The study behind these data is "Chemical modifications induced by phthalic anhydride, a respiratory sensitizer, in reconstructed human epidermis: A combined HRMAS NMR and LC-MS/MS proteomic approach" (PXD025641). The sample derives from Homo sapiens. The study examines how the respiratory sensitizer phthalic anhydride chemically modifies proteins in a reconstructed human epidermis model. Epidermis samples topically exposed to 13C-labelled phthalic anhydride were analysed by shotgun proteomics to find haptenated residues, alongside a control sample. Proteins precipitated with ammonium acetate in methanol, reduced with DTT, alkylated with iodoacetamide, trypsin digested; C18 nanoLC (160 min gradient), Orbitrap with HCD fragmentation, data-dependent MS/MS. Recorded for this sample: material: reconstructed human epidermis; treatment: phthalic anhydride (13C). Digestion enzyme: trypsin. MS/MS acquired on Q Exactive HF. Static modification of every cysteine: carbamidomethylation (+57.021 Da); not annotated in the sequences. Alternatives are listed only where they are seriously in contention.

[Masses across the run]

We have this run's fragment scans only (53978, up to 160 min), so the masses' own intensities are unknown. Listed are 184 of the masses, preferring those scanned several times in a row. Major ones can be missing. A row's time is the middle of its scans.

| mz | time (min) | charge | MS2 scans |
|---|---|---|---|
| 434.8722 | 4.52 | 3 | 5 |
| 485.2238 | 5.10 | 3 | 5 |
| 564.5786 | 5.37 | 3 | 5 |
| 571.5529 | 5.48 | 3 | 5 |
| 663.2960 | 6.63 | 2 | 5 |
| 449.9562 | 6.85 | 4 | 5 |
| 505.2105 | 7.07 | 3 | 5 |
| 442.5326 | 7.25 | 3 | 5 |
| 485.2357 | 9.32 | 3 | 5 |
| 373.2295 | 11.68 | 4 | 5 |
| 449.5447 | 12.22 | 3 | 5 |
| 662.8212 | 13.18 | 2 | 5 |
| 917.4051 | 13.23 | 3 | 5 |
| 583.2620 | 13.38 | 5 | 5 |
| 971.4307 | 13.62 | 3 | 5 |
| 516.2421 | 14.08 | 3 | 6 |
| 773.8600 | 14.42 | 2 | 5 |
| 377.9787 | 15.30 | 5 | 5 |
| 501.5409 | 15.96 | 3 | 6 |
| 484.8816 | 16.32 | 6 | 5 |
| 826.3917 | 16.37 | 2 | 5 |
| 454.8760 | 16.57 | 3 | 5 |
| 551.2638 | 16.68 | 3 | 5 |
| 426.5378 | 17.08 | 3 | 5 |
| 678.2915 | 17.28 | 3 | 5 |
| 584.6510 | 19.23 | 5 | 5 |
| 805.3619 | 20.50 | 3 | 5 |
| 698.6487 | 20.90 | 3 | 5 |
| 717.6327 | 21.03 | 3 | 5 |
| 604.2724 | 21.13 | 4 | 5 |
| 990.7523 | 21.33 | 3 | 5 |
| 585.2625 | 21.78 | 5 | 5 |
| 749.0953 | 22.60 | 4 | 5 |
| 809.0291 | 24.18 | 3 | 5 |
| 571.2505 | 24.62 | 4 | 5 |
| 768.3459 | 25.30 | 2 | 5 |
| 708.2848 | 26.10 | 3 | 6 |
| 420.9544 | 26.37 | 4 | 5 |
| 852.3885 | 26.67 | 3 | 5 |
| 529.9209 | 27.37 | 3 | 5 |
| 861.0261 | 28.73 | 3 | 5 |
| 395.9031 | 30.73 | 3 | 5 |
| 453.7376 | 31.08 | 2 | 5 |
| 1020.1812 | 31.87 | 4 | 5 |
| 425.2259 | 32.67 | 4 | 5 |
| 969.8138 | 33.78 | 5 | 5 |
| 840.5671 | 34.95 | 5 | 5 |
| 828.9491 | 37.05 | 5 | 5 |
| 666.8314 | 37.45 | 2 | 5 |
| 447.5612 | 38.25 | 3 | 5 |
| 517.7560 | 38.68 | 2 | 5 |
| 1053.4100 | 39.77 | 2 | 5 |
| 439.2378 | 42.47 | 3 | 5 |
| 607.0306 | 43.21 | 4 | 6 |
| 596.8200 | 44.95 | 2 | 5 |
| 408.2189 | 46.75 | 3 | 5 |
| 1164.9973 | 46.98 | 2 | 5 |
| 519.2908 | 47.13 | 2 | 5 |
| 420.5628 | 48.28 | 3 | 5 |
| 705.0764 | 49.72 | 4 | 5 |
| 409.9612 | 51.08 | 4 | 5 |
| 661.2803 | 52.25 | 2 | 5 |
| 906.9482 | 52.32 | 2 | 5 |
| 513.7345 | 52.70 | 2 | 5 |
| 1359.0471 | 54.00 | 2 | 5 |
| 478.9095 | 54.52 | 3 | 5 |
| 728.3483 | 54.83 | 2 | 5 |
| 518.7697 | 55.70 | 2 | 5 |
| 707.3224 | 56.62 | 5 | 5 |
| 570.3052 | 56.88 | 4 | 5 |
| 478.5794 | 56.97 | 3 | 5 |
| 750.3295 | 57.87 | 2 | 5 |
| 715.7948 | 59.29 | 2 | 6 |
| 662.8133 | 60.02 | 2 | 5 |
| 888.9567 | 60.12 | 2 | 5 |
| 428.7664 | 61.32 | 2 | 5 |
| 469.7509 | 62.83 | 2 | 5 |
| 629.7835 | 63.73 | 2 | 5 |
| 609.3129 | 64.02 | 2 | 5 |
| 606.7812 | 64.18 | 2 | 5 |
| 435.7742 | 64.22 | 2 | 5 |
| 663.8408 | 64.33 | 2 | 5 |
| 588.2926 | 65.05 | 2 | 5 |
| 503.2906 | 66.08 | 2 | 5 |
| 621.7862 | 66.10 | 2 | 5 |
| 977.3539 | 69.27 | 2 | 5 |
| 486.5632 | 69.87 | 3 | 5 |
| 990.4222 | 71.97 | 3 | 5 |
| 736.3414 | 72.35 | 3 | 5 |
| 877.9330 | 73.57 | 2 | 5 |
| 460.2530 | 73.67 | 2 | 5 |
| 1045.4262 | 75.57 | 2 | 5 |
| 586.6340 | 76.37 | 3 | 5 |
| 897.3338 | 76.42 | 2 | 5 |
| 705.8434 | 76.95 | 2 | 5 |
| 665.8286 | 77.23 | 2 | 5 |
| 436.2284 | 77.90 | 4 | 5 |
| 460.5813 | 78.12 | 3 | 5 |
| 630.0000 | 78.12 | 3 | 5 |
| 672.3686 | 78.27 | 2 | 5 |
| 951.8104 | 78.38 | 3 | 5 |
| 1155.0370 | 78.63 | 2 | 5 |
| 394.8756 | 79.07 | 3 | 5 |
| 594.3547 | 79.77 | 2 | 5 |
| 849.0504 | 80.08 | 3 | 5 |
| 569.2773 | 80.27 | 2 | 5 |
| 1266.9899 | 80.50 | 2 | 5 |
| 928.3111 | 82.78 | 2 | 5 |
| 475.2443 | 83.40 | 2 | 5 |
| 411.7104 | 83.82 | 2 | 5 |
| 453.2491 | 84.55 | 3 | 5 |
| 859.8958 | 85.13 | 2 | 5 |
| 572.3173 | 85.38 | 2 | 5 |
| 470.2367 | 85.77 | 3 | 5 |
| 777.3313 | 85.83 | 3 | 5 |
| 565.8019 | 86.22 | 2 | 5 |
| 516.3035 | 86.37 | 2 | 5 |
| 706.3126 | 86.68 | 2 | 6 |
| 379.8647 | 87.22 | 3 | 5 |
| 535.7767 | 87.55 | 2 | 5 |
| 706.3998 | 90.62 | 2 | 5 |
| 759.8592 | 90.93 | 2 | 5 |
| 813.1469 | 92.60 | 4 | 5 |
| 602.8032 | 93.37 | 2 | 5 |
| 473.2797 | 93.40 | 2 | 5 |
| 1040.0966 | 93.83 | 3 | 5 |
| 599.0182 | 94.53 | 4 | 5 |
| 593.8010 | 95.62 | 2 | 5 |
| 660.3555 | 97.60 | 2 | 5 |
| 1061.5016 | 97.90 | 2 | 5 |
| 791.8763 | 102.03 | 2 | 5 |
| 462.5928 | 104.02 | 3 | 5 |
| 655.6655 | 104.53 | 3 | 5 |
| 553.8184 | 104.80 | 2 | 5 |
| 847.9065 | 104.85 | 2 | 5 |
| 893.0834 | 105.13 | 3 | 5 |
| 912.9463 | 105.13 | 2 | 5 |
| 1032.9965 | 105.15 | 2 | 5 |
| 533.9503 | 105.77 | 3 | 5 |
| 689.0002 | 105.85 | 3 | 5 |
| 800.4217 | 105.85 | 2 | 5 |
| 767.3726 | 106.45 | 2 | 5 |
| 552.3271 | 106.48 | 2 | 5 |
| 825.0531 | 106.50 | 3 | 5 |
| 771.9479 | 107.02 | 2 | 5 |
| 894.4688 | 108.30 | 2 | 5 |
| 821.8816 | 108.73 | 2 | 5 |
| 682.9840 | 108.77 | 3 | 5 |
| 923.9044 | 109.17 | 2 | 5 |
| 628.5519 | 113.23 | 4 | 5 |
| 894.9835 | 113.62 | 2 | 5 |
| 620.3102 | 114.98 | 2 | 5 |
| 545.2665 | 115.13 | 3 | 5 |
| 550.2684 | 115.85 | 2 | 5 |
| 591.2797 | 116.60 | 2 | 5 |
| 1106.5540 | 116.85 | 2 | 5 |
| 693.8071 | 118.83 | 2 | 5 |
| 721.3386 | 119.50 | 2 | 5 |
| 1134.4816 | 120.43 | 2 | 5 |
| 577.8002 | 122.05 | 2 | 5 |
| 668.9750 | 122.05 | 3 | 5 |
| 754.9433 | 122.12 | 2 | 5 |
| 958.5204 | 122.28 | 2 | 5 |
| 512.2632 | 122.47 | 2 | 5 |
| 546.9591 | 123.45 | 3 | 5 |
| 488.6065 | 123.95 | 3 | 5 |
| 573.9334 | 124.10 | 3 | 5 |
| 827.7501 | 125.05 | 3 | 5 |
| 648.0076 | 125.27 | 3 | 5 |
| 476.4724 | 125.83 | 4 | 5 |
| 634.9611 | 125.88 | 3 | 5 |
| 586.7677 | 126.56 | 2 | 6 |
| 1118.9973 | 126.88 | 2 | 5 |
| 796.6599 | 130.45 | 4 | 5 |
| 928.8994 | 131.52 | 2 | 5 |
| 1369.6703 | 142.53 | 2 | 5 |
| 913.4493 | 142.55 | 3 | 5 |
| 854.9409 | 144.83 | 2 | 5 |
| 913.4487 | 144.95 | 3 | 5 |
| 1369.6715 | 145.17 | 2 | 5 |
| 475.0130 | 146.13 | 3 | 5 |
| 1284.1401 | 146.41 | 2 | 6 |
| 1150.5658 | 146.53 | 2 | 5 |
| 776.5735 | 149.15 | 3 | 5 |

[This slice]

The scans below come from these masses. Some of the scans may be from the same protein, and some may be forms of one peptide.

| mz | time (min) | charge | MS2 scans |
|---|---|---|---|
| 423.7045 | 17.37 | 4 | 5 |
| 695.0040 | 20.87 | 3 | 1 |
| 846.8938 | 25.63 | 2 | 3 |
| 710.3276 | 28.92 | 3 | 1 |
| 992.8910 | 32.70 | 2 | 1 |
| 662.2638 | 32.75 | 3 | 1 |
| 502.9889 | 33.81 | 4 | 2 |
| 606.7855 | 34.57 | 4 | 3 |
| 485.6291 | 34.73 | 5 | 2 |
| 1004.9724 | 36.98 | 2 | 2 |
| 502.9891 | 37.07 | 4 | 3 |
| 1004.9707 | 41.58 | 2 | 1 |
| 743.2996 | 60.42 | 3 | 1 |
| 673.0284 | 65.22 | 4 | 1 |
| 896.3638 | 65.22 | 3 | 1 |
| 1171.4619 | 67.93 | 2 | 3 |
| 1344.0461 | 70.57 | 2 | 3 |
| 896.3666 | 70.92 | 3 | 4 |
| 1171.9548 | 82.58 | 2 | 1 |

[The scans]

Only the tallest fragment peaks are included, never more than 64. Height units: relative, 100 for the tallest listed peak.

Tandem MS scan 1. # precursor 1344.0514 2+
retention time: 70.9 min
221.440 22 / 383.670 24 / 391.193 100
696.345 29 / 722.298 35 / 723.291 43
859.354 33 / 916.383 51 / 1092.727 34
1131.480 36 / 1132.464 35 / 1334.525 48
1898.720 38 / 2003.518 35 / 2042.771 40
Labelled peaks: 391.193 is y3; 722.298 is y6; 859.354 is y7; 916.383 is y8; 1131.480 is y10
Hits:
#1 TSR[+0.9840]NWGSSFSQDSDSQGHSEDSER (0.45)
#2 TSRNWGSSFSQDSDSQ[+0.9840]GHSEDSER (0.05)

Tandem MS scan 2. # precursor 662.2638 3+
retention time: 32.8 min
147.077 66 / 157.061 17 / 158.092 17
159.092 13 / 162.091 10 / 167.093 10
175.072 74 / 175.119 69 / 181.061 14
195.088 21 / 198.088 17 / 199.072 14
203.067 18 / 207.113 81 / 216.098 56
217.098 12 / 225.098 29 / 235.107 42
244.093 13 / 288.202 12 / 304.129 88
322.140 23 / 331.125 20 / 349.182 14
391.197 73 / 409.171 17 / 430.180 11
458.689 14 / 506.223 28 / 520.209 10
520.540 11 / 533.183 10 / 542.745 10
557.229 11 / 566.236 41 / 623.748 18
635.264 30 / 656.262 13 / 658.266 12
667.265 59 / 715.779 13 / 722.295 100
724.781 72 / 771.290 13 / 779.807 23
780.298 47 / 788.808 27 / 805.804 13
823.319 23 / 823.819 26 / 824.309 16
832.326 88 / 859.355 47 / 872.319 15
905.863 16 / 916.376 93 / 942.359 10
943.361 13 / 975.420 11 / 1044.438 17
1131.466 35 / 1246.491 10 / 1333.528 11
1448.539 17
Labelled peaks: 175.119 is y1; 391.197 is y3; 506.223 is y4; 635.264 is y5; 722.295 is y6; 859.355 is y7; 430.180 is y7²⁺; 916.376 is y8; 458.689 is y8²⁺; 1044.438 is y9; 1131.466 is y10; 566.236 is y10²⁺; 1246.491 is y11; 623.748 is y11²⁺; 1333.528 is y12; 667.265 is y12²⁺; 724.781 is y13²⁺; 788.808 is y14²⁺; 832.326 is y15²⁺; 905.863 is y16²⁺; 175.072 is b2; 322.140 is b3; 409.171 is b4; 158.092 is y1-NH3; 557.229 is y10-H2O²⁺; 658.266 is y12-H2O²⁺; 715.779 is y13-H2O²⁺; 779.807 is y14-H2O²⁺; 780.298 is y14-NH3²⁺; 823.319 is y15-H2O²⁺; 823.819 is y15-NH3²⁺; 157.061 is b2-H2O; 304.129 is b3-H2O; 520.209 is b5-NH3; 147.077 is a2; 656.262 is p-H2O³⁺; 167.093 is internal-GH-CO; 195.088 is internal-GH; 198.088 is internal-SQ-H2O; 203.067 is internal-DS; 207.113 is internal-SF-CO; 216.098 is internal-SQ; 217.098 is internal-SF-H2O; 225.098 is internal-HS; 235.107 is internal-SF; 244.093 is internal-QD; 331.125 is internal-SQD
Hits:
#1 SSFSQDSDSQGHSEDSER (0.99)

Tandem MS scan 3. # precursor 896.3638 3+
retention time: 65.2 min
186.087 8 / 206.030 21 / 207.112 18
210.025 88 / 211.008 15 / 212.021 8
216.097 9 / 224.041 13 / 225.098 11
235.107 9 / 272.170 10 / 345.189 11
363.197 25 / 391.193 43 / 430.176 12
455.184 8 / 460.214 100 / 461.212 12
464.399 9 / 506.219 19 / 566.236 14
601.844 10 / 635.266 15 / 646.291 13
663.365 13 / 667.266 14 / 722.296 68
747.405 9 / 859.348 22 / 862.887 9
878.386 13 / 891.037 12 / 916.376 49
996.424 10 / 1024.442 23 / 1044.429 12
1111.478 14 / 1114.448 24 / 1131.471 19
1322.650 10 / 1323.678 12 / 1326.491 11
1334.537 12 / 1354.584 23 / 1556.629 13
Against scan 2, the neutral mass is about 702.30 Da heavier. The peaks in common include scan 2's y6, y7, y7²⁺, y8, y9, y10, y10²⁺ and y12²⁺. Moved by the same mass: that scan's b3 to 1024.442 (b9 here), b4 to 1111.478 (b10 here).
Labelled peaks: 391.193 is y3; 506.219 is y4; 635.266 is y5; 722.296 is y6; 859.348 is y7; 430.176 is y7²⁺; 916.376 is y8; 1044.429 is y9; 1131.471 is y10; 566.236 is y10²⁺; 667.266 is y12²⁺; 1114.448 is y20²⁺; 345.189 is b3; 460.214 is b4; 646.291 is b5; 1024.442 is b9; 1111.478 is b10; 1354.584 is b12; 1556.629 is b14; 186.087 is internal-QG; 207.112 is internal-SF-CO; 216.097 is internal-SQ; 225.098 is internal-HS; 235.107 is internal-SF
Hits:
#1 TSRN[+0.9840]WGSSFSQDSDSQGHSEDSER (0.99)

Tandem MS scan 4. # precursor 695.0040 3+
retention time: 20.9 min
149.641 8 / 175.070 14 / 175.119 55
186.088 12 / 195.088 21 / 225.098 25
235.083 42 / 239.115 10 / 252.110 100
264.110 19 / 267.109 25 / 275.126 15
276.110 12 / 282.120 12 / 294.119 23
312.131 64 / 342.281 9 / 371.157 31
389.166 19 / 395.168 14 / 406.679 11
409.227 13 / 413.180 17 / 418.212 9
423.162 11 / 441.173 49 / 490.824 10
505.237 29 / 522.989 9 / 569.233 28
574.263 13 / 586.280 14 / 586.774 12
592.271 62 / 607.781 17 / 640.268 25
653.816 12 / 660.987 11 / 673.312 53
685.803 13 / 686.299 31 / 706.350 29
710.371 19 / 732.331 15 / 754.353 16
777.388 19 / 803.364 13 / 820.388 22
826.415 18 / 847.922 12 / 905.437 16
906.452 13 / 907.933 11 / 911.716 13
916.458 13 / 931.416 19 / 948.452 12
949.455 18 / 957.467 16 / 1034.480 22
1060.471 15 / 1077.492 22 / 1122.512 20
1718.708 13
Labelled peaks: 175.119 is y1; 409.227 is y3; 710.371 is y6; 847.922 is y15²⁺; 916.458 is y16²⁺; 252.110 is b2; 389.166 is b3; 195.088 is b3²⁺; 907.933 is y16-NH3²⁺; 235.083 is b2-NH3; 371.157 is b3-H2O; 294.119 is b6-NH3²⁺; 264.110 is internal-HGS-H2O; 282.120 is internal-HGS
Hits:
#1 NHHGSAQEQLRDGSR[+0.9840]HPR (0.35)

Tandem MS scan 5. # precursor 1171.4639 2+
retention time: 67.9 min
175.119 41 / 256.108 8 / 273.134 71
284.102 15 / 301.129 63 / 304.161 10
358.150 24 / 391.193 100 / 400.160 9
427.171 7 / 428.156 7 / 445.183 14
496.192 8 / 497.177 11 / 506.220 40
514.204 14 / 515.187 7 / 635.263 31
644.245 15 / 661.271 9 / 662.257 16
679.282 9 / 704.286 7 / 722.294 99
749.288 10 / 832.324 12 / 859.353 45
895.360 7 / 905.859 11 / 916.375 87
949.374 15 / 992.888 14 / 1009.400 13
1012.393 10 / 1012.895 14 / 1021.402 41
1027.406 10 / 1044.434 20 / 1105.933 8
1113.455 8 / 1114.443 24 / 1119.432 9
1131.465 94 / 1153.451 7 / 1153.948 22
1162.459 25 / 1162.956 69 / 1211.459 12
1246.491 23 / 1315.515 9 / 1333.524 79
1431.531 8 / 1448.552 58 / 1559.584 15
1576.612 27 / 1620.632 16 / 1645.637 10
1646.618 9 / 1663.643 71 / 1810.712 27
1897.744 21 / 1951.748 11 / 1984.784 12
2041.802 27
Relative to scan 2, this peptide measures about 357.14 Da heavier. The peaks in common include scan 2's y7, y8, y9, y10, y11, y12, y15²⁺ and y16²⁺. Shifted by that mass: that scan's b3 to 679.282 (b6 here).
Labelled peaks: 175.119 is y1; 304.161 is y2; 391.193 is y3; 506.220 is y4; 635.263 is y5; 722.294 is y6; 859.353 is y7; 916.375 is y8; 1044.434 is y9; 1131.465 is y10; 1246.491 is y11; 1333.524 is y12; 1448.552 is y13; 1576.612 is y14; 1663.643 is y15; 832.324 is y15²⁺; 1810.712 is y16; 905.859 is y16²⁺; 1897.744 is y17; 949.374 is y17²⁺; 1984.784 is y18; 992.888 is y18²⁺; 2041.802 is y19; 1021.402 is y19²⁺; 1114.443 is y20²⁺; 301.129 is b2; 358.150 is b3; 445.183 is b4; 679.282 is b6; 1009.400 is b9; 1211.459 is b11; 1620.632 is b15; 704.286 is y6-H2O; 1027.406 is y9-NH3; 1113.455 is y10-H2O; 1315.515 is y12-H2O; 1431.531 is y13-NH3; 1559.584 is y14-NH3; 1645.637 is y15-H2O; 1646.618 is y15-NH3; 1012.393 is y19-H2O²⁺; 1012.895 is y19-NH3²⁺; 1105.933 is y20-NH3²⁺; 284.102 is b2-NH3; 427.171 is b4-H2O; 428.156 is b4-NH3; 514.204 is b5-H2O; 515.187 is b5-NH3; 661.271 is b6-H2O; 662.257 is b6-NH3; 749.288 is b7-NH3; 273.134 is a2; 1162.459 is p-H2O²⁺; 1162.956 is p-NH3²⁺
Hits:
#1 NWGSSFSQDSDSQGHSEDSER (0.99)

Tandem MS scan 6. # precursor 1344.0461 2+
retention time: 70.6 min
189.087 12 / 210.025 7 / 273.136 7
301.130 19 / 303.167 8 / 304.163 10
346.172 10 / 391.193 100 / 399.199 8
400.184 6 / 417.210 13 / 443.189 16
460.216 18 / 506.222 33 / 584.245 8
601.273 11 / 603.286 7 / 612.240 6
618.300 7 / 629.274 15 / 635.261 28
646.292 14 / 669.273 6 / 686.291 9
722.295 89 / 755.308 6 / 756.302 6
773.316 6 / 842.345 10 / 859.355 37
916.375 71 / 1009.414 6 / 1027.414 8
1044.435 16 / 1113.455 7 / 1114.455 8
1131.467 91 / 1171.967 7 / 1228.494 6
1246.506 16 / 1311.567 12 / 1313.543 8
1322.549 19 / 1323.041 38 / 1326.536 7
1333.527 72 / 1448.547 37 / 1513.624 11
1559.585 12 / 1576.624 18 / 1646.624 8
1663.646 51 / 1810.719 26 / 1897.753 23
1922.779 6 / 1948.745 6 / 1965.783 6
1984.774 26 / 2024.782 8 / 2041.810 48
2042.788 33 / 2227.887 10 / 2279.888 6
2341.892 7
The same neutral mass as scan 3, at another charge, but 5 min later. A modification may sit on another residue here, which would move the fragments between the two sites. Recurring here: scan 3's y4, y5, y6, y7, y8, y9, y10 and y20²⁺.
Labelled peaks: 304.163 is y2; 391.193 is y3; 506.222 is y4; 635.261 is y5; 722.295 is y6; 859.355 is y7; 916.375 is y8; 1044.435 is y9; 1131.467 is y10; 1246.506 is y11; 1333.527 is y12; 1448.547 is y13; 1576.624 is y14; 1663.646 is y15; 1810.719 is y16; 1897.753 is y17; 1984.774 is y18; 2041.810 is y19; 2227.887 is y20; 1114.455 is y20²⁺; 2341.892 is y21; 189.087 is b2; 346.172 is b3; 460.216 is b4; 646.292 is b5; 1965.783 is b18; 1027.414 is y9-NH3; 1113.455 is y10-H2O; 1228.494 is y11-H2O; 1559.585 is y14-NH3; 1646.624 is y15-NH3; 2024.782 is y19-NH3; 443.189 is b4-NH3; 629.274 is b5-NH3; 686.291 is b6-NH3; 773.316 is b7-NH3; 669.273 is b12-NH3²⁺; 1948.745 is b18-NH3; 2279.888 is b21-NH3; 618.300 is a5; 273.136 is internal-NW-CO; 301.130 is internal-NW
Hits:
#1 TSR[+0.9840]NWGSSFSQDSDSQGHSEDSER (0.90)

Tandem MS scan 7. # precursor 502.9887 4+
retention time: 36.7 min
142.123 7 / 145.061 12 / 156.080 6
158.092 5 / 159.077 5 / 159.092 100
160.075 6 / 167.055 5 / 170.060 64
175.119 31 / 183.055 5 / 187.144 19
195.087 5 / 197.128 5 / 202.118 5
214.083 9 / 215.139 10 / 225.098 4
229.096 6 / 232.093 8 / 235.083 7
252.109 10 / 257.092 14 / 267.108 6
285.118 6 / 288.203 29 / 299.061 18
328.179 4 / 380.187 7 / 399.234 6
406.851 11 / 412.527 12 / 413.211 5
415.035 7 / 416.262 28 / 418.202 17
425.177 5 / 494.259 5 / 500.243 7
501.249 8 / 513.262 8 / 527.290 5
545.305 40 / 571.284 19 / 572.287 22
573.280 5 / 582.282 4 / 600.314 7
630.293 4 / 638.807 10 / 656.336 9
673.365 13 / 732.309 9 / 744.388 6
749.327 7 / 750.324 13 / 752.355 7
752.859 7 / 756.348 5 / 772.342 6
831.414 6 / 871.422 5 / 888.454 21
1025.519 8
Labelled peaks: 175.119 is y1; 288.203 is y2; 416.262 is y3; 545.305 is y4; 673.365 is y5; 888.454 is y8; 1025.519 is y9; 513.262 is y9²⁺; 638.807 is y11²⁺; 158.092 is y1-NH3; 399.234 is y3-NH3; 527.290 is y4-H2O; 656.336 is y5-NH3; 328.179 is y5-H2O²⁺; 871.422 is y8-NH3; 573.280 is y10-NH3²⁺; 630.293 is y11-NH3²⁺; 752.355 is y13-NH3²⁺; 145.061 is internal-SG; 159.077 is internal-SA; 195.087 is internal-HG; 214.083 is internal-SGS-H2O; 232.093 is internal-SGS; 252.109 is internal-NH; 159.092 is W immonium; 752.859 is y13-NH3²⁺+i
Hits:
#1 WSGSASR[+0.9840]NHHGSAQEQLR (0.70)
#2 WSGSASRN[+0.9840]HHGSAQEQLR (0.15)

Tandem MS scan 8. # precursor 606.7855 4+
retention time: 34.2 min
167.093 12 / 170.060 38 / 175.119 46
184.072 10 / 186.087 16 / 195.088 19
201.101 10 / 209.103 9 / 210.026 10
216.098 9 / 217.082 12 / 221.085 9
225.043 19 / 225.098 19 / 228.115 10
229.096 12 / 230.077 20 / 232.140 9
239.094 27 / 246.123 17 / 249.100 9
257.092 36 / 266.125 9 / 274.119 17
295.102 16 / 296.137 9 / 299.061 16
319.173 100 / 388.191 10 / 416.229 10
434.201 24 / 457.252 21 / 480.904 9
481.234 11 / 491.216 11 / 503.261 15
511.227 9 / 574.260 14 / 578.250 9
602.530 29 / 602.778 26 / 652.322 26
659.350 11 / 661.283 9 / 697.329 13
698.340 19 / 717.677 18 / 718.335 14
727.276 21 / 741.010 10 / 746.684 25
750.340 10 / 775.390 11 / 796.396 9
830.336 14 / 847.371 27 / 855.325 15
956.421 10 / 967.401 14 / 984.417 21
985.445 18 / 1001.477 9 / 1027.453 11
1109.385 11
Labelled peaks: 175.119 is y1; 319.173 is y3; 434.201 is y4; 416.229 is y7²⁺; 652.322 is y12²⁺; 480.904 is y13³⁺; 717.677 is y20³⁺; 746.684 is y21³⁺; 274.119 is b2; 847.371 is b8; 967.401 is b9-NH3; 246.123 is a2; 602.530 is p-NH3⁴⁺; 216.098 is internal-GSA; 602.778 is p-NH3⁴⁺+i
Hits:
#1 WSGSASRN[+0.9840]HHGSAQEQLRDGSR (0.75)

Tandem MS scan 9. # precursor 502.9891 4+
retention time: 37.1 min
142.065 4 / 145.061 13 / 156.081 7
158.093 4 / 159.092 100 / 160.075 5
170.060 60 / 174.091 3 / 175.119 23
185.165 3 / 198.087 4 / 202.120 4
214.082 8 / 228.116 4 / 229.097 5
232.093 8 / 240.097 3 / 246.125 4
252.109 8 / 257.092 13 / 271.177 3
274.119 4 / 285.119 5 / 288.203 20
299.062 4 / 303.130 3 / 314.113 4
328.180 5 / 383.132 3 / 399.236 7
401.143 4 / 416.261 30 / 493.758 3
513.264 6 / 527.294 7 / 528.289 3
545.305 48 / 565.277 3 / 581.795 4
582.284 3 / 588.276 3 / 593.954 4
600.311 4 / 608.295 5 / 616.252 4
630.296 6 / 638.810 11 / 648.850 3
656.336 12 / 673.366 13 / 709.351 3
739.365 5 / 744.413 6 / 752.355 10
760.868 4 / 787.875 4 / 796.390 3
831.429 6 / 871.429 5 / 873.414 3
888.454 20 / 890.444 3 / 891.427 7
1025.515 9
Labelled peaks: 175.119 is y1; 288.203 is y2; 416.261 is y3; 545.305 is y4; 673.366 is y5; 744.413 is y6; 831.429 is y7; 888.454 is y8; 1025.515 is y9; 513.264 is y9²⁺; 581.795 is y10²⁺; 638.810 is y11²⁺; 760.868 is y13²⁺; 796.390 is y14²⁺; 608.295 is y17³⁺; 274.119 is b2; 158.093 is y1-NH3; 271.177 is y2-NH3; 399.236 is y3-NH3; 527.294 is y4-H2O; 656.336 is y5-NH3; 328.180 is y5-H2O²⁺; 871.429 is y8-NH3; 630.296 is y11-NH3²⁺; 752.355 is y13-NH3²⁺; 787.875 is y14-NH3²⁺; 246.125 is a2; 145.061 is internal-SG; 214.082 is internal-SGS-H2O; 232.093 is internal-SGS; 252.109 is internal-NH; 303.130 is internal-SGSA; 159.092 is W immonium
Hits:
#1 WSGSASR[+0.9840]NHHGSAQEQLR (0.80)
#2 WSGSASRN[+0.9840]HHGSAQEQLR (0.10)

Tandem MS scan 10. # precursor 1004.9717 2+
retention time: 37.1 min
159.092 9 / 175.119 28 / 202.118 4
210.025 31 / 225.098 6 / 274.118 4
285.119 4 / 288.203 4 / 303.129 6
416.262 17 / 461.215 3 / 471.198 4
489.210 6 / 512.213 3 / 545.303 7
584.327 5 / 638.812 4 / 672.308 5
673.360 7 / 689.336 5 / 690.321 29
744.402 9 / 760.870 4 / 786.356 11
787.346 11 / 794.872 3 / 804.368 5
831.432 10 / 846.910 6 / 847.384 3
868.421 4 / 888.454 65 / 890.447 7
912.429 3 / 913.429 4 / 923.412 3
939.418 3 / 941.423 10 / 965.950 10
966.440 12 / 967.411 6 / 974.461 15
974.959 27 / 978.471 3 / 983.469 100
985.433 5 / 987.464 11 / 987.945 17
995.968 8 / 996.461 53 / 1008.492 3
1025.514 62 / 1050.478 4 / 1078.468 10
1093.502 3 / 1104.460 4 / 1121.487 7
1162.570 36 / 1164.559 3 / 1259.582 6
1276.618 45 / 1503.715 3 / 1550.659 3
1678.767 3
Labelled peaks: 175.119 is y1; 288.203 is y2; 416.262 is y3; 545.303 is y4; 673.360 is y5; 744.402 is y6; 831.432 is y7; 888.454 is y8; 1025.514 is y9; 1162.570 is y10; 1276.618 is y11; 638.812 is y11²⁺; 760.870 is y13²⁺; 868.421 is y16²⁺; 274.118 is b2; 489.210 is b5; 1121.487 is b10; 1008.492 is y9-NH3; 1259.582 is y11-NH3; 1503.715 is y13-NH3; 471.198 is b5-H2O; 967.411 is b9-NH3; 1104.460 is b10-NH3; 461.215 is a5; 995.968 is p-H2O²⁺; 996.461 is p-NH3²⁺; 303.129 is internal-SGSA; 159.092 is W immonium
Hits:
#1 WSGSASR[+0.9840]NHHGSAQEQLR (0.90)

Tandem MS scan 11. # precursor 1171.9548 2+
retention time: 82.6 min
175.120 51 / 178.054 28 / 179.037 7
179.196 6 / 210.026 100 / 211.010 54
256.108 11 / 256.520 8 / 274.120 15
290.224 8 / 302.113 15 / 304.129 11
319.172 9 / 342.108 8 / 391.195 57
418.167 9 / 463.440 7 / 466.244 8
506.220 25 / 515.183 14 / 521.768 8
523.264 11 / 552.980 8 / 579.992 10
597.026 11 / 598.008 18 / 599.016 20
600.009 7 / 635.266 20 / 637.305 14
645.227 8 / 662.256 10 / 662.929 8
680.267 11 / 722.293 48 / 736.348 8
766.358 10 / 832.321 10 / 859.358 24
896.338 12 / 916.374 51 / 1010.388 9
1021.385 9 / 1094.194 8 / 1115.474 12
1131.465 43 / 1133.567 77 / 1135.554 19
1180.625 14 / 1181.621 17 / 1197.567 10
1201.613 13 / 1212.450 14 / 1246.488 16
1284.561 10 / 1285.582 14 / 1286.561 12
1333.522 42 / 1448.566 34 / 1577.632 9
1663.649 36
Compared with scan 5, this peptide measures about 0.98 Da heavier. Shared peaks include scan 5's y8, y10, y11, y12, y13, y15, y15²⁺ and y19²⁺. Moved by the same mass: that scan's b2 to 302.113, b6 to 680.267, b9 to 1010.388, b11 to 1212.450.
Labelled peaks: 175.120 is y1; 391.195 is y3; 506.220 is y4; 635.266 is y5; 722.293 is y6; 859.358 is y7; 916.374 is y8; 1131.465 is y10; 1246.488 is y11; 1333.522 is y12; 1448.566 is y13; 1663.649 is y15; 832.321 is y15²⁺; 1021.385 is y19²⁺; 302.113 is b2; 680.267 is b6; 1010.388 is b9; 1212.450 is b11; 342.108 is b3-NH3; 515.183 is b5-H2O; 662.256 is b6-H2O; 274.120 is a2
Hits:
#1 N[+0.9840]WGSSFSQDSDSQGHSEDSER (0.95)

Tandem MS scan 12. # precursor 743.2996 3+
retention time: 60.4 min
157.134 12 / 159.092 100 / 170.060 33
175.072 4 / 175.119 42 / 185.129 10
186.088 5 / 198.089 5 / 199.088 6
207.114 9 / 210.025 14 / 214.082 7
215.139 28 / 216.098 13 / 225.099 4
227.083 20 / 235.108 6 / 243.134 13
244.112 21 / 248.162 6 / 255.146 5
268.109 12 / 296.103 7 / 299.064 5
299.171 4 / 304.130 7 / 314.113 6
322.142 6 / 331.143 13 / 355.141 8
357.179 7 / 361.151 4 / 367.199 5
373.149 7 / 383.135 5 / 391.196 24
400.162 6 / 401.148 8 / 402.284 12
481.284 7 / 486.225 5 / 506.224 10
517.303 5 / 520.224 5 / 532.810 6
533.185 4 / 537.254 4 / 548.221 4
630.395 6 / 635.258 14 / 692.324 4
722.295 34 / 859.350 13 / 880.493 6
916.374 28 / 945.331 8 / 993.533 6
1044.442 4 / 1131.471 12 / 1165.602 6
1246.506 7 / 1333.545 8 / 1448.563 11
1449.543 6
Against scan 5, the neutral mass is about 114.04 Da lighter. Shared peaks include that scan's y6, y7, y8, y9, y10, y11, y12 and y13. Moved by the same mass: that scan's b3 to 244.112 (b2 here), b4 to 331.143 (b3 here).
Labelled peaks: 175.119 is y1; 391.196 is y3; 506.224 is y4; 635.258 is y5; 722.295 is y6; 859.350 is y7; 916.374 is y8; 1044.442 is y9; 1131.471 is y10; 1246.506 is y11; 1333.545 is y12; 1448.563 is y13; 244.112 is b2; 331.143 is b3; 400.162 is b4-H2O; 175.072 is internal-SS; 186.088 is internal-QG; 198.089 is internal-SQ-H2O; 207.114 is internal-SF-CO; 216.098 is internal-SQ; 225.099 is internal-HS; 235.108 is internal-SF; 304.130 is internal-SSF-H2O; 322.142 is internal-SSF; 159.092 is W immonium
Hits:
#1 WGSSFSQDSDSQGHSEDSER (0.99)

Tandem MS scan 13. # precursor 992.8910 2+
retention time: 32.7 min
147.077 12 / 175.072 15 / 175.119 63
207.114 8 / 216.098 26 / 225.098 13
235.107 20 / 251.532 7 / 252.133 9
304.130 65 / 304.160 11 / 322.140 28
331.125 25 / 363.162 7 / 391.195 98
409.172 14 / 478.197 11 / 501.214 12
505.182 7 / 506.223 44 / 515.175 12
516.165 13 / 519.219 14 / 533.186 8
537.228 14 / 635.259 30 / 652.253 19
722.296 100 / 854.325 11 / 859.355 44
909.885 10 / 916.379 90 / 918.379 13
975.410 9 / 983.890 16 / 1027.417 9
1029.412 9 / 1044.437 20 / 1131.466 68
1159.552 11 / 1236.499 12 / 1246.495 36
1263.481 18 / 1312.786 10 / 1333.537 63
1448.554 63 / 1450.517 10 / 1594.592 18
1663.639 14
Same neutral mass as scan 2, in a different charge state and at about the same time. Recurring here: scan 2's y5, y6, y7, y8, y9, y10, y11 and y12.
Labelled peaks: 175.119 is y1; 304.160 is y2; 391.195 is y3; 506.223 is y4; 635.259 is y5; 722.296 is y6; 859.355 is y7; 916.379 is y8; 1044.437 is y9; 1131.466 is y10; 1246.495 is y11; 1333.537 is y12; 1448.554 is y13; 1663.639 is y15; 175.072 is b2; 322.140 is b3; 409.172 is b4; 537.228 is b5; 652.253 is b6; 854.325 is b8; 1263.481 is b12; 1594.592 is b15; 1027.417 is y9-NH3; 304.130 is b3-H2O; 519.219 is b5-H2O; 147.077 is a2; 983.890 is p-H2O²⁺; 207.114 is internal-SF-CO; 216.098 is internal-SQ; 225.098 is internal-HS; 235.107 is internal-SF; 331.125 is internal-SQD; 478.197 is internal-FSQD
Hits:
#1 SSFSQDSDSQGHSEDSER (0.99)

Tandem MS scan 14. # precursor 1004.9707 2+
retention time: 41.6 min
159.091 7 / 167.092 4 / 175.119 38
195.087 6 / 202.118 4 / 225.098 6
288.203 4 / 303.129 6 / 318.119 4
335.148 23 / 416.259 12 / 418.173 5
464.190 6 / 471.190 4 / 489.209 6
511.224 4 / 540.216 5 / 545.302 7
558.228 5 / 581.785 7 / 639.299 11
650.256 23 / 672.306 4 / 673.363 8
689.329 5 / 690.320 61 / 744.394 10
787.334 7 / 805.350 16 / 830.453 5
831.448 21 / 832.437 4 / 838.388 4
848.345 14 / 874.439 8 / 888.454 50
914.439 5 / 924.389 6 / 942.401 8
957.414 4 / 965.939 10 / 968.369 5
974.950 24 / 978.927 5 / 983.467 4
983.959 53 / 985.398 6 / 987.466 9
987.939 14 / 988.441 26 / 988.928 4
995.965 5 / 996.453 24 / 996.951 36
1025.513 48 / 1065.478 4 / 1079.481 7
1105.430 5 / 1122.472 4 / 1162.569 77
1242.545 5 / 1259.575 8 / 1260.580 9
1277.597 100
The same precursor as scan 10, but 4 min later. A modification may sit on another residue here, which would move the fragments between the two sites. The peaks in common include that scan's y2, y3, y4, y5, y6, y8, y9 and y10.
Labelled peaks: 175.119 is y1; 288.203 is y2; 416.259 is y3; 545.302 is y4; 673.363 is y5; 744.394 is y6; 888.454 is y8; 1025.513 is y9; 1162.569 is y10; 581.785 is y10²⁺; 1277.597 is y11; 639.299 is y11²⁺; 418.173 is b4; 489.209 is b5; 1259.575 is y11-H2O; 1260.580 is y11-NH3; 558.228 is b6-H2O; 995.965 is p-H2O²⁺; 996.453 is p-NH3²⁺; 167.092 is internal-HG-CO; 195.087 is internal-HG; 303.129 is internal-SGSA; 159.091 is W immonium; 996.951 is p-NH3²⁺+i
Hits:
#1 WSGSASRN[+0.9840]HHGSAQEQLR (0.90)

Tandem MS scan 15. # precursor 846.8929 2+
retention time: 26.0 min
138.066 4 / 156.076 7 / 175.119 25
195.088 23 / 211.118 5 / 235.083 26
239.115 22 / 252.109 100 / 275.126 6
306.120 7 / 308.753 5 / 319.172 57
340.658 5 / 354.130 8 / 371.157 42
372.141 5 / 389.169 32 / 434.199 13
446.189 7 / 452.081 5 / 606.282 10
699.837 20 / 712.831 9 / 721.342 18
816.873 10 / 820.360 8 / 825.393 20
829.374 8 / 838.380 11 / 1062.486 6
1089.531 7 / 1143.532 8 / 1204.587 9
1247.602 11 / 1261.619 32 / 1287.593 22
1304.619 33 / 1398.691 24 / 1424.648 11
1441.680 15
Labelled peaks: 175.119 is y1; 319.172 is y3; 434.199 is y4; 1089.531 is y9; 1247.602 is y11; 1304.619 is y12; 1441.680 is y13; 721.342 is y13²⁺; 252.109 is b2; 389.169 is b3; 446.189 is b4; 1143.532 is y10-NH3; 1287.593 is y12-NH3; 1424.648 is y13-NH3; 712.831 is y13-NH3²⁺; 235.083 is b2-NH3; 371.157 is b3-H2O; 372.141 is b3-NH3; 838.380 is p-NH3²⁺; 195.088 is internal-HG; 275.126 is internal-HH
Hits:
#1 NHHGSAQEQ[+0.9840]LRDGSR (0.40)
#2 NHHGSAQ[+0.9840]EQLRDGSR (0.35)
#3 NHHGSAQEQLR[+0.9840]DGSR (0.20)

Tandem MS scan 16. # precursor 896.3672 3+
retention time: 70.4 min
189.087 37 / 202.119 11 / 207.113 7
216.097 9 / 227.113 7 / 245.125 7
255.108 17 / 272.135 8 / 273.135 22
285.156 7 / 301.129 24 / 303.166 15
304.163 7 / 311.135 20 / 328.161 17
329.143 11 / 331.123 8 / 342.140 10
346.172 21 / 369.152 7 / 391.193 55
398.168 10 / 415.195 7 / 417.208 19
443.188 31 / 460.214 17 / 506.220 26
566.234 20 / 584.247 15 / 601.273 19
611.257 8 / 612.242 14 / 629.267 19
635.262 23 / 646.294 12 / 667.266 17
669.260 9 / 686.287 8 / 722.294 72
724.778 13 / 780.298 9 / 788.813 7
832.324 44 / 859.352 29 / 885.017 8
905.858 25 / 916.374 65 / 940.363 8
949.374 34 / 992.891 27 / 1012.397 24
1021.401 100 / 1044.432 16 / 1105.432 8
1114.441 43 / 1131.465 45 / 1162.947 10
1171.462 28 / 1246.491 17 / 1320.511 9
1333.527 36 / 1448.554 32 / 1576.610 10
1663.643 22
The same neutral mass as scan 6, in a different charge state and at about the same time. A modification may sit on another residue here, which would move the fragments between the two sites. Shared peaks include that scan's y9, y10, y11, y12, y13, y14, y15 and y20²⁺.
Labelled peaks: 304.163 is y2; 391.193 is y3; 506.220 is y4; 635.262 is y5; 722.294 is y6; 859.352 is y7; 916.374 is y8; 1044.432 is y9; 1131.465 is y10; 566.234 is y10²⁺; 1246.491 is y11; 1333.527 is y12; 667.266 is y12²⁺; 1448.554 is y13; 724.778 is y13²⁺; 1576.610 is y14; 788.813 is y14²⁺; 1663.643 is y15; 832.324 is y15²⁺; 905.858 is y16²⁺; 949.374 is y17²⁺; 992.891 is y18²⁺; 1021.401 is y19²⁺; 1114.441 is y20²⁺; 189.087 is b2; 460.214 is b4; 646.294 is b5; 780.298 is y14-NH3²⁺; 940.363 is y17-H2O²⁺; 1012.397 is y19-H2O²⁺; 1105.432 is y20-H2O²⁺; 1162.947 is y21-H2O²⁺; 328.161 is b3-NH3; 443.188 is b4-NH3; 629.267 is b5-NH3; 686.287 is b6-NH3; 216.097 is internal-SQ; 272.135 is internal-RN[+0.9840]; 331.123 is internal-SQD
Hits:
#1 TSRN[+0.9840]WGSSFSQDSDSQGHSEDSER (0.90)

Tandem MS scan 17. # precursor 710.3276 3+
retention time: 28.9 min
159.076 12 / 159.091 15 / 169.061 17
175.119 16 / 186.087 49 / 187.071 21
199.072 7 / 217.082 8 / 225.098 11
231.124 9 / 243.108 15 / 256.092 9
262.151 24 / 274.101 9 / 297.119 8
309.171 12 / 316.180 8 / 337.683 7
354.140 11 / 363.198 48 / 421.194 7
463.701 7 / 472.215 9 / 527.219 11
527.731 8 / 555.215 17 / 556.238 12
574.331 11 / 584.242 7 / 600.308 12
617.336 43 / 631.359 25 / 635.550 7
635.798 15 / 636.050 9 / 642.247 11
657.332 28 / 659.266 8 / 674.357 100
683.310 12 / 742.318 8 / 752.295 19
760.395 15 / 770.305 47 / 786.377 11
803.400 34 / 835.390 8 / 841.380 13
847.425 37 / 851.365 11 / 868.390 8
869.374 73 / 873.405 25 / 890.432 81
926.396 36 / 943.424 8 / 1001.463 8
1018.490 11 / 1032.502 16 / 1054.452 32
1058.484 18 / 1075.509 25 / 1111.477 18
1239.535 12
Labelled peaks: 175.119 is y1; 262.151 is y2; 363.198 is y3; 617.336 is y5; 309.171 is y5²⁺; 674.357 is y6; 337.683 is y6²⁺; 803.400 is y7; 890.432 is y8; 1018.490 is y9; 1075.509 is y10; 187.071 is b2; 274.101 is b3; 555.215 is b6; 642.247 is b7; 770.305 is b8; 869.374 is b9; 926.396 is b10; 463.701 is b10²⁺; 1054.452 is b11; 527.731 is b11²⁺; 1111.477 is b12; 556.238 is b12²⁺; 1239.535 is b13; 600.308 is y5-NH3; 657.332 is y6-NH3; 786.377 is y7-NH3; 873.405 is y8-NH3; 1001.463 is y9-NH3; 1058.484 is y10-NH3; 169.061 is b2-H2O; 256.092 is b3-H2O; 752.295 is b8-H2O; 851.365 is b9-H2O; 159.076 is a2; 527.219 is a6; 841.380 is a9; 186.087 is internal-GQ; 199.072 is internal-SE-H2O; 217.082 is internal-SE; 225.098 is internal-HS; 243.108 is internal-GQG
Hits:
#1 ADSSGHSQVGQGQSEGPR[+0.9840]TSR (0.90)

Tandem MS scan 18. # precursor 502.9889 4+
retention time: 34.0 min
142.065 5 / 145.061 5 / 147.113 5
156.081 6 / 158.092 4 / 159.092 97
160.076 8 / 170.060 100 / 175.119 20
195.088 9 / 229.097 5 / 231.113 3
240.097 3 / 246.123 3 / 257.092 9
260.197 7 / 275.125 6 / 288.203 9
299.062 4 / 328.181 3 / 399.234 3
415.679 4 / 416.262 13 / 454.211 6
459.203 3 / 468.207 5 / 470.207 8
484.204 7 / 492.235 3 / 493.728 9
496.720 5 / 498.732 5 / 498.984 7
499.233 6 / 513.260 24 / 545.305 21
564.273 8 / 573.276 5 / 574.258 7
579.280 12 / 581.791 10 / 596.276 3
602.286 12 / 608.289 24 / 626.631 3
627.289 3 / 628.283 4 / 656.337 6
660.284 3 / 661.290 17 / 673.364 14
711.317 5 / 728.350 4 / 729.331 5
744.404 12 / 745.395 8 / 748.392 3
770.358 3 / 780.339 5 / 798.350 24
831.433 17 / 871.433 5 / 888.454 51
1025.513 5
The same neutral mass as scan 14, at another charge, but 8 min earlier. Shared peaks include scan 14's y2, y3, y4, y5, y6, y8, y9 and y10²⁺.
Labelled peaks: 175.119 is y1; 288.203 is y2; 416.262 is y3; 545.305 is y4; 673.364 is y5; 744.404 is y6; 831.433 is y7; 888.454 is y8; 1025.513 is y9; 513.260 is y9²⁺; 581.791 is y10²⁺; 579.280 is y16³⁺; 608.289 is y17³⁺; 158.092 is y1-NH3; 399.234 is y3-NH3; 656.337 is y5-NH3; 328.181 is y5-H2O²⁺; 871.433 is y8-NH3; 573.276 is y10-NH3²⁺; 415.679 is b8-NH3²⁺; 484.204 is b9-NH3²⁺; 660.284 is b13-NH3²⁺; 246.123 is a2; 498.732 is p-NH3⁴⁺; 145.061 is internal-SG; 195.088 is internal-HG; 275.125 is internal-HH; 159.092 is W immonium; 498.984 is p-NH3⁴⁺+i; 499.233 is p-NH3⁴⁺+2i
Hits:
#1 WSGSASRN[+0.9840]HHGSAQEQLR (0.60)
#2 WSGSASR[+0.9840]NHHGSAQEQLR (0.30)
#3 WSGSASRNHHGSAQEQLR selected as M+1 (0.05)

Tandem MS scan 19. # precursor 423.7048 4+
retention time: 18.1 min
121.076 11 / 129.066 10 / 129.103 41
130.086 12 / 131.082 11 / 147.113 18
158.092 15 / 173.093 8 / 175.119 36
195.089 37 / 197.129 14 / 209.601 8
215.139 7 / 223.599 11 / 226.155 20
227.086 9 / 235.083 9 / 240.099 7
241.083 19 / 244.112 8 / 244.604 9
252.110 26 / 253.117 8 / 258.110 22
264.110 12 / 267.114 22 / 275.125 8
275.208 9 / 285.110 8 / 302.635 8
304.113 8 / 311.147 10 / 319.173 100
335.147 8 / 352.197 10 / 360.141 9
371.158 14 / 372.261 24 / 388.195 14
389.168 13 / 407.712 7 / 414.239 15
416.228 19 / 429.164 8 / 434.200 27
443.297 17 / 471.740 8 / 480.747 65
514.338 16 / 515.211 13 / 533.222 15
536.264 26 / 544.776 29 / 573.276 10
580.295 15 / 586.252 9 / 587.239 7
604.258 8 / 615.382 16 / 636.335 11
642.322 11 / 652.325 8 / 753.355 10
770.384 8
Labelled peaks: 175.119 is y1; 319.173 is y3; 434.200 is y4; 352.197 is y6²⁺; 416.228 is y7²⁺; 480.747 is y8²⁺; 544.776 is y9²⁺; 580.295 is y10²⁺; 652.325 is y12²⁺; 252.110 is b2; 389.168 is b3; 195.089 is b3²⁺; 223.599 is b4²⁺; 533.222 is b5; 267.114 is b5²⁺; 604.258 is b6; 302.635 is b6²⁺; 158.092 is y1-NH3; 573.276 is y5-NH3; 407.712 is y7-NH3²⁺; 471.740 is y8-H2O²⁺; 536.264 is y9-NH3²⁺; 235.083 is b2-NH3; 371.158 is b3-H2O; 429.164 is b4-NH3; 515.211 is b5-H2O; 258.110 is b5-H2O²⁺; 586.252 is b6-H2O; 587.239 is b6-NH3; 275.125 is internal-HH
Hits:
#1 NHHGSAQEQLRDGSR (0.99)

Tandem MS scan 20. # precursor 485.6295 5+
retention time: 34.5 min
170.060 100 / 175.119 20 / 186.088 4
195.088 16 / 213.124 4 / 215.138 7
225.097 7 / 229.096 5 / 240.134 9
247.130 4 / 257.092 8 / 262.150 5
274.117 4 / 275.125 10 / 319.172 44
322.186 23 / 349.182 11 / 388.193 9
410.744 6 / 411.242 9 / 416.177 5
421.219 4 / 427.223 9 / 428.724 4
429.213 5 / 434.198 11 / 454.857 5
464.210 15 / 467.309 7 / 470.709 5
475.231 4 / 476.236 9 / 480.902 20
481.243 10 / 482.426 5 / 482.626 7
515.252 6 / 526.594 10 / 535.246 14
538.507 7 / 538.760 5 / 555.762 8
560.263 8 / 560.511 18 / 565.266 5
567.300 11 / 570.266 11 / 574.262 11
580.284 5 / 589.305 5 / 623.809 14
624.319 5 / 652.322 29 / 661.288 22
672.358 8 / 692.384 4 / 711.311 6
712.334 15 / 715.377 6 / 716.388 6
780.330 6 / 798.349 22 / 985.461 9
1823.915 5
Against scan 19, this peptide measures about 732.32 Da heavier. The peaks in common include scan 19's y1, y3, y4 and y12²⁺.
Labelled peaks: 175.119 is y1; 262.150 is y2; 319.172 is y3; 434.198 is y4; 623.809 is y11²⁺; 652.322 is y12²⁺; 480.902 is y13³⁺; 526.594 is y14³⁺; 274.117 is b2; 712.334 is y13-NH3²⁺; 416.177 is internal-SAQE
Hits:
#1 WSGSASRN[+0.9840]HHGSAQEQLRDGSR (0.75)
#2 WSGSASRNHHGSAQEQLRDGSR selected as M+1 (0.15)

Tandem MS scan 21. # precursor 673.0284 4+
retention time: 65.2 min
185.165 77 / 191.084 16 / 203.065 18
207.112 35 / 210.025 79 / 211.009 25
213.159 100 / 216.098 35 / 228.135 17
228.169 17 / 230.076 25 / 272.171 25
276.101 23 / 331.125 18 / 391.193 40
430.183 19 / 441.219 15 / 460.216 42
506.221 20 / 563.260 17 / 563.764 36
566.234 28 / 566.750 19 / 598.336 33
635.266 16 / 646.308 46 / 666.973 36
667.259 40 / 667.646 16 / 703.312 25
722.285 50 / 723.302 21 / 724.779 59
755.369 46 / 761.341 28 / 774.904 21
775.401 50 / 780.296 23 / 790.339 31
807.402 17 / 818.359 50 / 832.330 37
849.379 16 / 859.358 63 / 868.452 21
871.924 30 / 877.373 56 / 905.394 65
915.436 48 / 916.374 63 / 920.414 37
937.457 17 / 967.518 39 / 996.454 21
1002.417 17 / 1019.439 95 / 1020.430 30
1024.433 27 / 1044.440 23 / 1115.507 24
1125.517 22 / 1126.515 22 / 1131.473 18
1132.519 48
Labelled peaks: 391.193 is y3; 506.221 is y4; 635.266 is y5; 722.285 is y6; 859.358 is y7; 430.183 is y7²⁺; 916.374 is y8; 1044.440 is y9; 1131.473 is y10; 566.234 is y10²⁺; 667.259 is y12²⁺; 724.779 is y13²⁺; 832.330 is y15²⁺; 460.216 is b4; 703.312 is b6; 790.339 is b7; 877.373 is b8; 1024.433 is b9; 780.296 is y14-NH3²⁺; 996.454 is a9; 331.125 is internal-SQD
Hits:
#1 TSRN[+0.9840]WGSSFSQDSDSQGHSEDSER selected as M+2 (0.90)

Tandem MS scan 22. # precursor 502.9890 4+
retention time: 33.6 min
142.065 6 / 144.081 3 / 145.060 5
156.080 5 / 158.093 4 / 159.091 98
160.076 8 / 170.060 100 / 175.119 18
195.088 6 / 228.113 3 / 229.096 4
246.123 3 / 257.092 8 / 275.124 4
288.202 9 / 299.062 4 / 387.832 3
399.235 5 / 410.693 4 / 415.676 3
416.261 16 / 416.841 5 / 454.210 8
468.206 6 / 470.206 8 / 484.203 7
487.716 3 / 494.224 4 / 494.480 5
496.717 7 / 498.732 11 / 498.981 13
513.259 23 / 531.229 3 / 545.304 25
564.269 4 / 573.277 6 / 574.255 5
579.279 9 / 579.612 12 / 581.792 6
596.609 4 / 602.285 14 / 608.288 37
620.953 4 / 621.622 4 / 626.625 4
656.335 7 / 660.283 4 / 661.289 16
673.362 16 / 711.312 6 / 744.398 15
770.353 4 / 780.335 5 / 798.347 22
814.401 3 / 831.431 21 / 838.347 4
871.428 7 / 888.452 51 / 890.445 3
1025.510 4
Same neutral mass as scan 14, in a different charge state, but 8 min earlier. Shared peaks include scan 14's y2, y3, y4, y5, y6, y8, y9 and y10²⁺.
Labelled peaks: 175.119 is y1; 288.202 is y2; 416.261 is y3; 545.304 is y4; 673.362 is y5; 744.398 is y6; 831.431 is y7; 888.452 is y8; 1025.510 is y9; 513.259 is y9²⁺; 581.792 is y10²⁺; 579.279 is y16³⁺; 608.288 is y17³⁺; 158.093 is y1-NH3; 399.235 is y3-NH3; 656.335 is y5-NH3; 814.401 is y7-NH3; 871.428 is y8-NH3; 573.277 is y10-NH3²⁺; 415.676 is b8-NH3²⁺; 484.203 is b9-NH3²⁺; 660.283 is b13-NH3²⁺; 246.123 is a2; 498.732 is p-NH3⁴⁺; 145.060 is internal-SG; 195.088 is internal-HG; 275.124 is internal-HH; 159.091 is W immonium; 498.981 is p-NH3⁴⁺+i; 579.612 is y16³⁺+i
Hits:
#1 WSGSASRN[+0.9840]HHGSAQEQLR (0.60)
#2 WSGSASR[+0.9840]NHHGSAQEQLR (0.30)

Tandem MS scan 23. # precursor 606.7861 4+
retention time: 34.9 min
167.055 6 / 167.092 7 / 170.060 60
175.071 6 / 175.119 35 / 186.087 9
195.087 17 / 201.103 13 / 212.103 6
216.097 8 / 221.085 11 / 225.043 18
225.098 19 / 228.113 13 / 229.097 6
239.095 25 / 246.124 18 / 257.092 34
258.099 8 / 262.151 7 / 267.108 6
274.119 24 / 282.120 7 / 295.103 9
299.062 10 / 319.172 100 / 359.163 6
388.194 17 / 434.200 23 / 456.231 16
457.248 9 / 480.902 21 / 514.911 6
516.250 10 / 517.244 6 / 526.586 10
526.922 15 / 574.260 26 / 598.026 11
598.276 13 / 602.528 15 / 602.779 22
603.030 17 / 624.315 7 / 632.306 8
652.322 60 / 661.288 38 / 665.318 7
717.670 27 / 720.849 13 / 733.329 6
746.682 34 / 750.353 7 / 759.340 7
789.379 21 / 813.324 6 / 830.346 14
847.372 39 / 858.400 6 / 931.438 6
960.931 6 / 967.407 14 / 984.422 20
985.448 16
Labelled peaks: 175.119 is y1; 262.151 is y2; 319.172 is y3; 434.200 is y4; 652.322 is y12²⁺; 720.849 is y13²⁺; 480.902 is y13³⁺; 789.379 is y14²⁺; 526.586 is y14³⁺; 717.670 is y20³⁺; 746.682 is y21³⁺; 274.119 is b2; 847.372 is b8; 984.422 is b9; 830.346 is b8-NH3; 967.407 is b9-NH3; 246.124 is a2; 602.528 is p-NH3⁴⁺; 167.092 is internal-HG-CO; 195.087 is internal-HG; 216.097 is internal-GSA; 282.120 is internal-HGS; 526.922 is y14³⁺+i; 602.779 is p-NH3⁴⁺+i; 603.030 is p-NH3⁴⁺+2i
Hits:
#1 WSGSASRN[+0.9840]HHGSAQEQLRDGSR (0.20)
#2 WSGSASRNHHGSAQEQLRDGSR selected as M+1 (0.10)
#3 WSGSASR[+0.9840]NHHGSAQEQLRDGSR (0.05)

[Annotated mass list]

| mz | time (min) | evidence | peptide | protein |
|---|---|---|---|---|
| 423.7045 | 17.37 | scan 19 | NHHGSAQEQLRDGSR | FLG |
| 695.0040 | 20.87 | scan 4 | NHHGSAQEQLRDGSR[+0.9840]HPR (only a guess) | FLG, if the peptide is right |
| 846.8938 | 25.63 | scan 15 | NHHGSAQEQ[+0.9840]LRDGSR (site uncertain) | FLG |
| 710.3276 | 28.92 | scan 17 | ADSSGHSQVGQGQSEGPR[+0.9840]TSR | FLG |
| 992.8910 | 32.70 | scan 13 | SSFSQDSDSQGHSEDSER | FLG |
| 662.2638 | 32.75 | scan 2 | SSFSQDSDSQGHSEDSER | FLG |
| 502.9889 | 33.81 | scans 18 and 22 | WSGSASRN[+0.9840]HHGSAQEQLR (site uncertain) | FLG |
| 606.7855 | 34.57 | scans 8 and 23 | WSGSASRN[+0.9840]HHGSAQEQLRDGSR (uncertain) | FLG, if the peptide is right |
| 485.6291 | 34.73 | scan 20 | WSGSASRN[+0.9840]HHGSAQEQLRDGSR (uncertain) | FLG |
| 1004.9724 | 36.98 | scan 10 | WSGSASR[+0.9840]NHHGSAQEQLR | FLG |
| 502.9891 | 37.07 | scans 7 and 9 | WSGSASR[+0.9840]NHHGSAQEQLR (site uncertain) | FLG |
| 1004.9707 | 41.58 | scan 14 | WSGSASRN[+0.9840]HHGSAQEQLR | FLG |
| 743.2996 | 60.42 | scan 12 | WGSSFSQDSDSQGHSEDSER | FLG |
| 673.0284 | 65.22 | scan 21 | TSRN[+0.9840]WGSSFSQDSDSQGHSEDSER selected as M+2 | FLG |
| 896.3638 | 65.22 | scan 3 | TSRN[+0.9840]WGSSFSQDSDSQGHSEDSER | FLG |
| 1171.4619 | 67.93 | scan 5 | NWGSSFSQDSDSQGHSEDSER | FLG |
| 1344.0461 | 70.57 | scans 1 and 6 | TSR[+0.9840]NWGSSFSQDSDSQGHSEDSER | FLG |
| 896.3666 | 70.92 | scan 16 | TSRN[+0.9840]WGSSFSQDSDSQGHSEDSER | FLG |
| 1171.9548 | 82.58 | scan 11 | N[+0.9840]WGSSFSQDSDSQGHSEDSER | FLG |

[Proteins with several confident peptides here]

- Scans 2, 3, 5, 6, 7, 9, 10, 11, 12, 13, 14, 15, 16, 17, 18, 19, 20, 21 and 22: 8 peptides of Filaggrin (FLG, P20930). These scans cover residues 2541-2604 of its 4061 residues. Scans 1, 4, 8 and 23 may belong here too.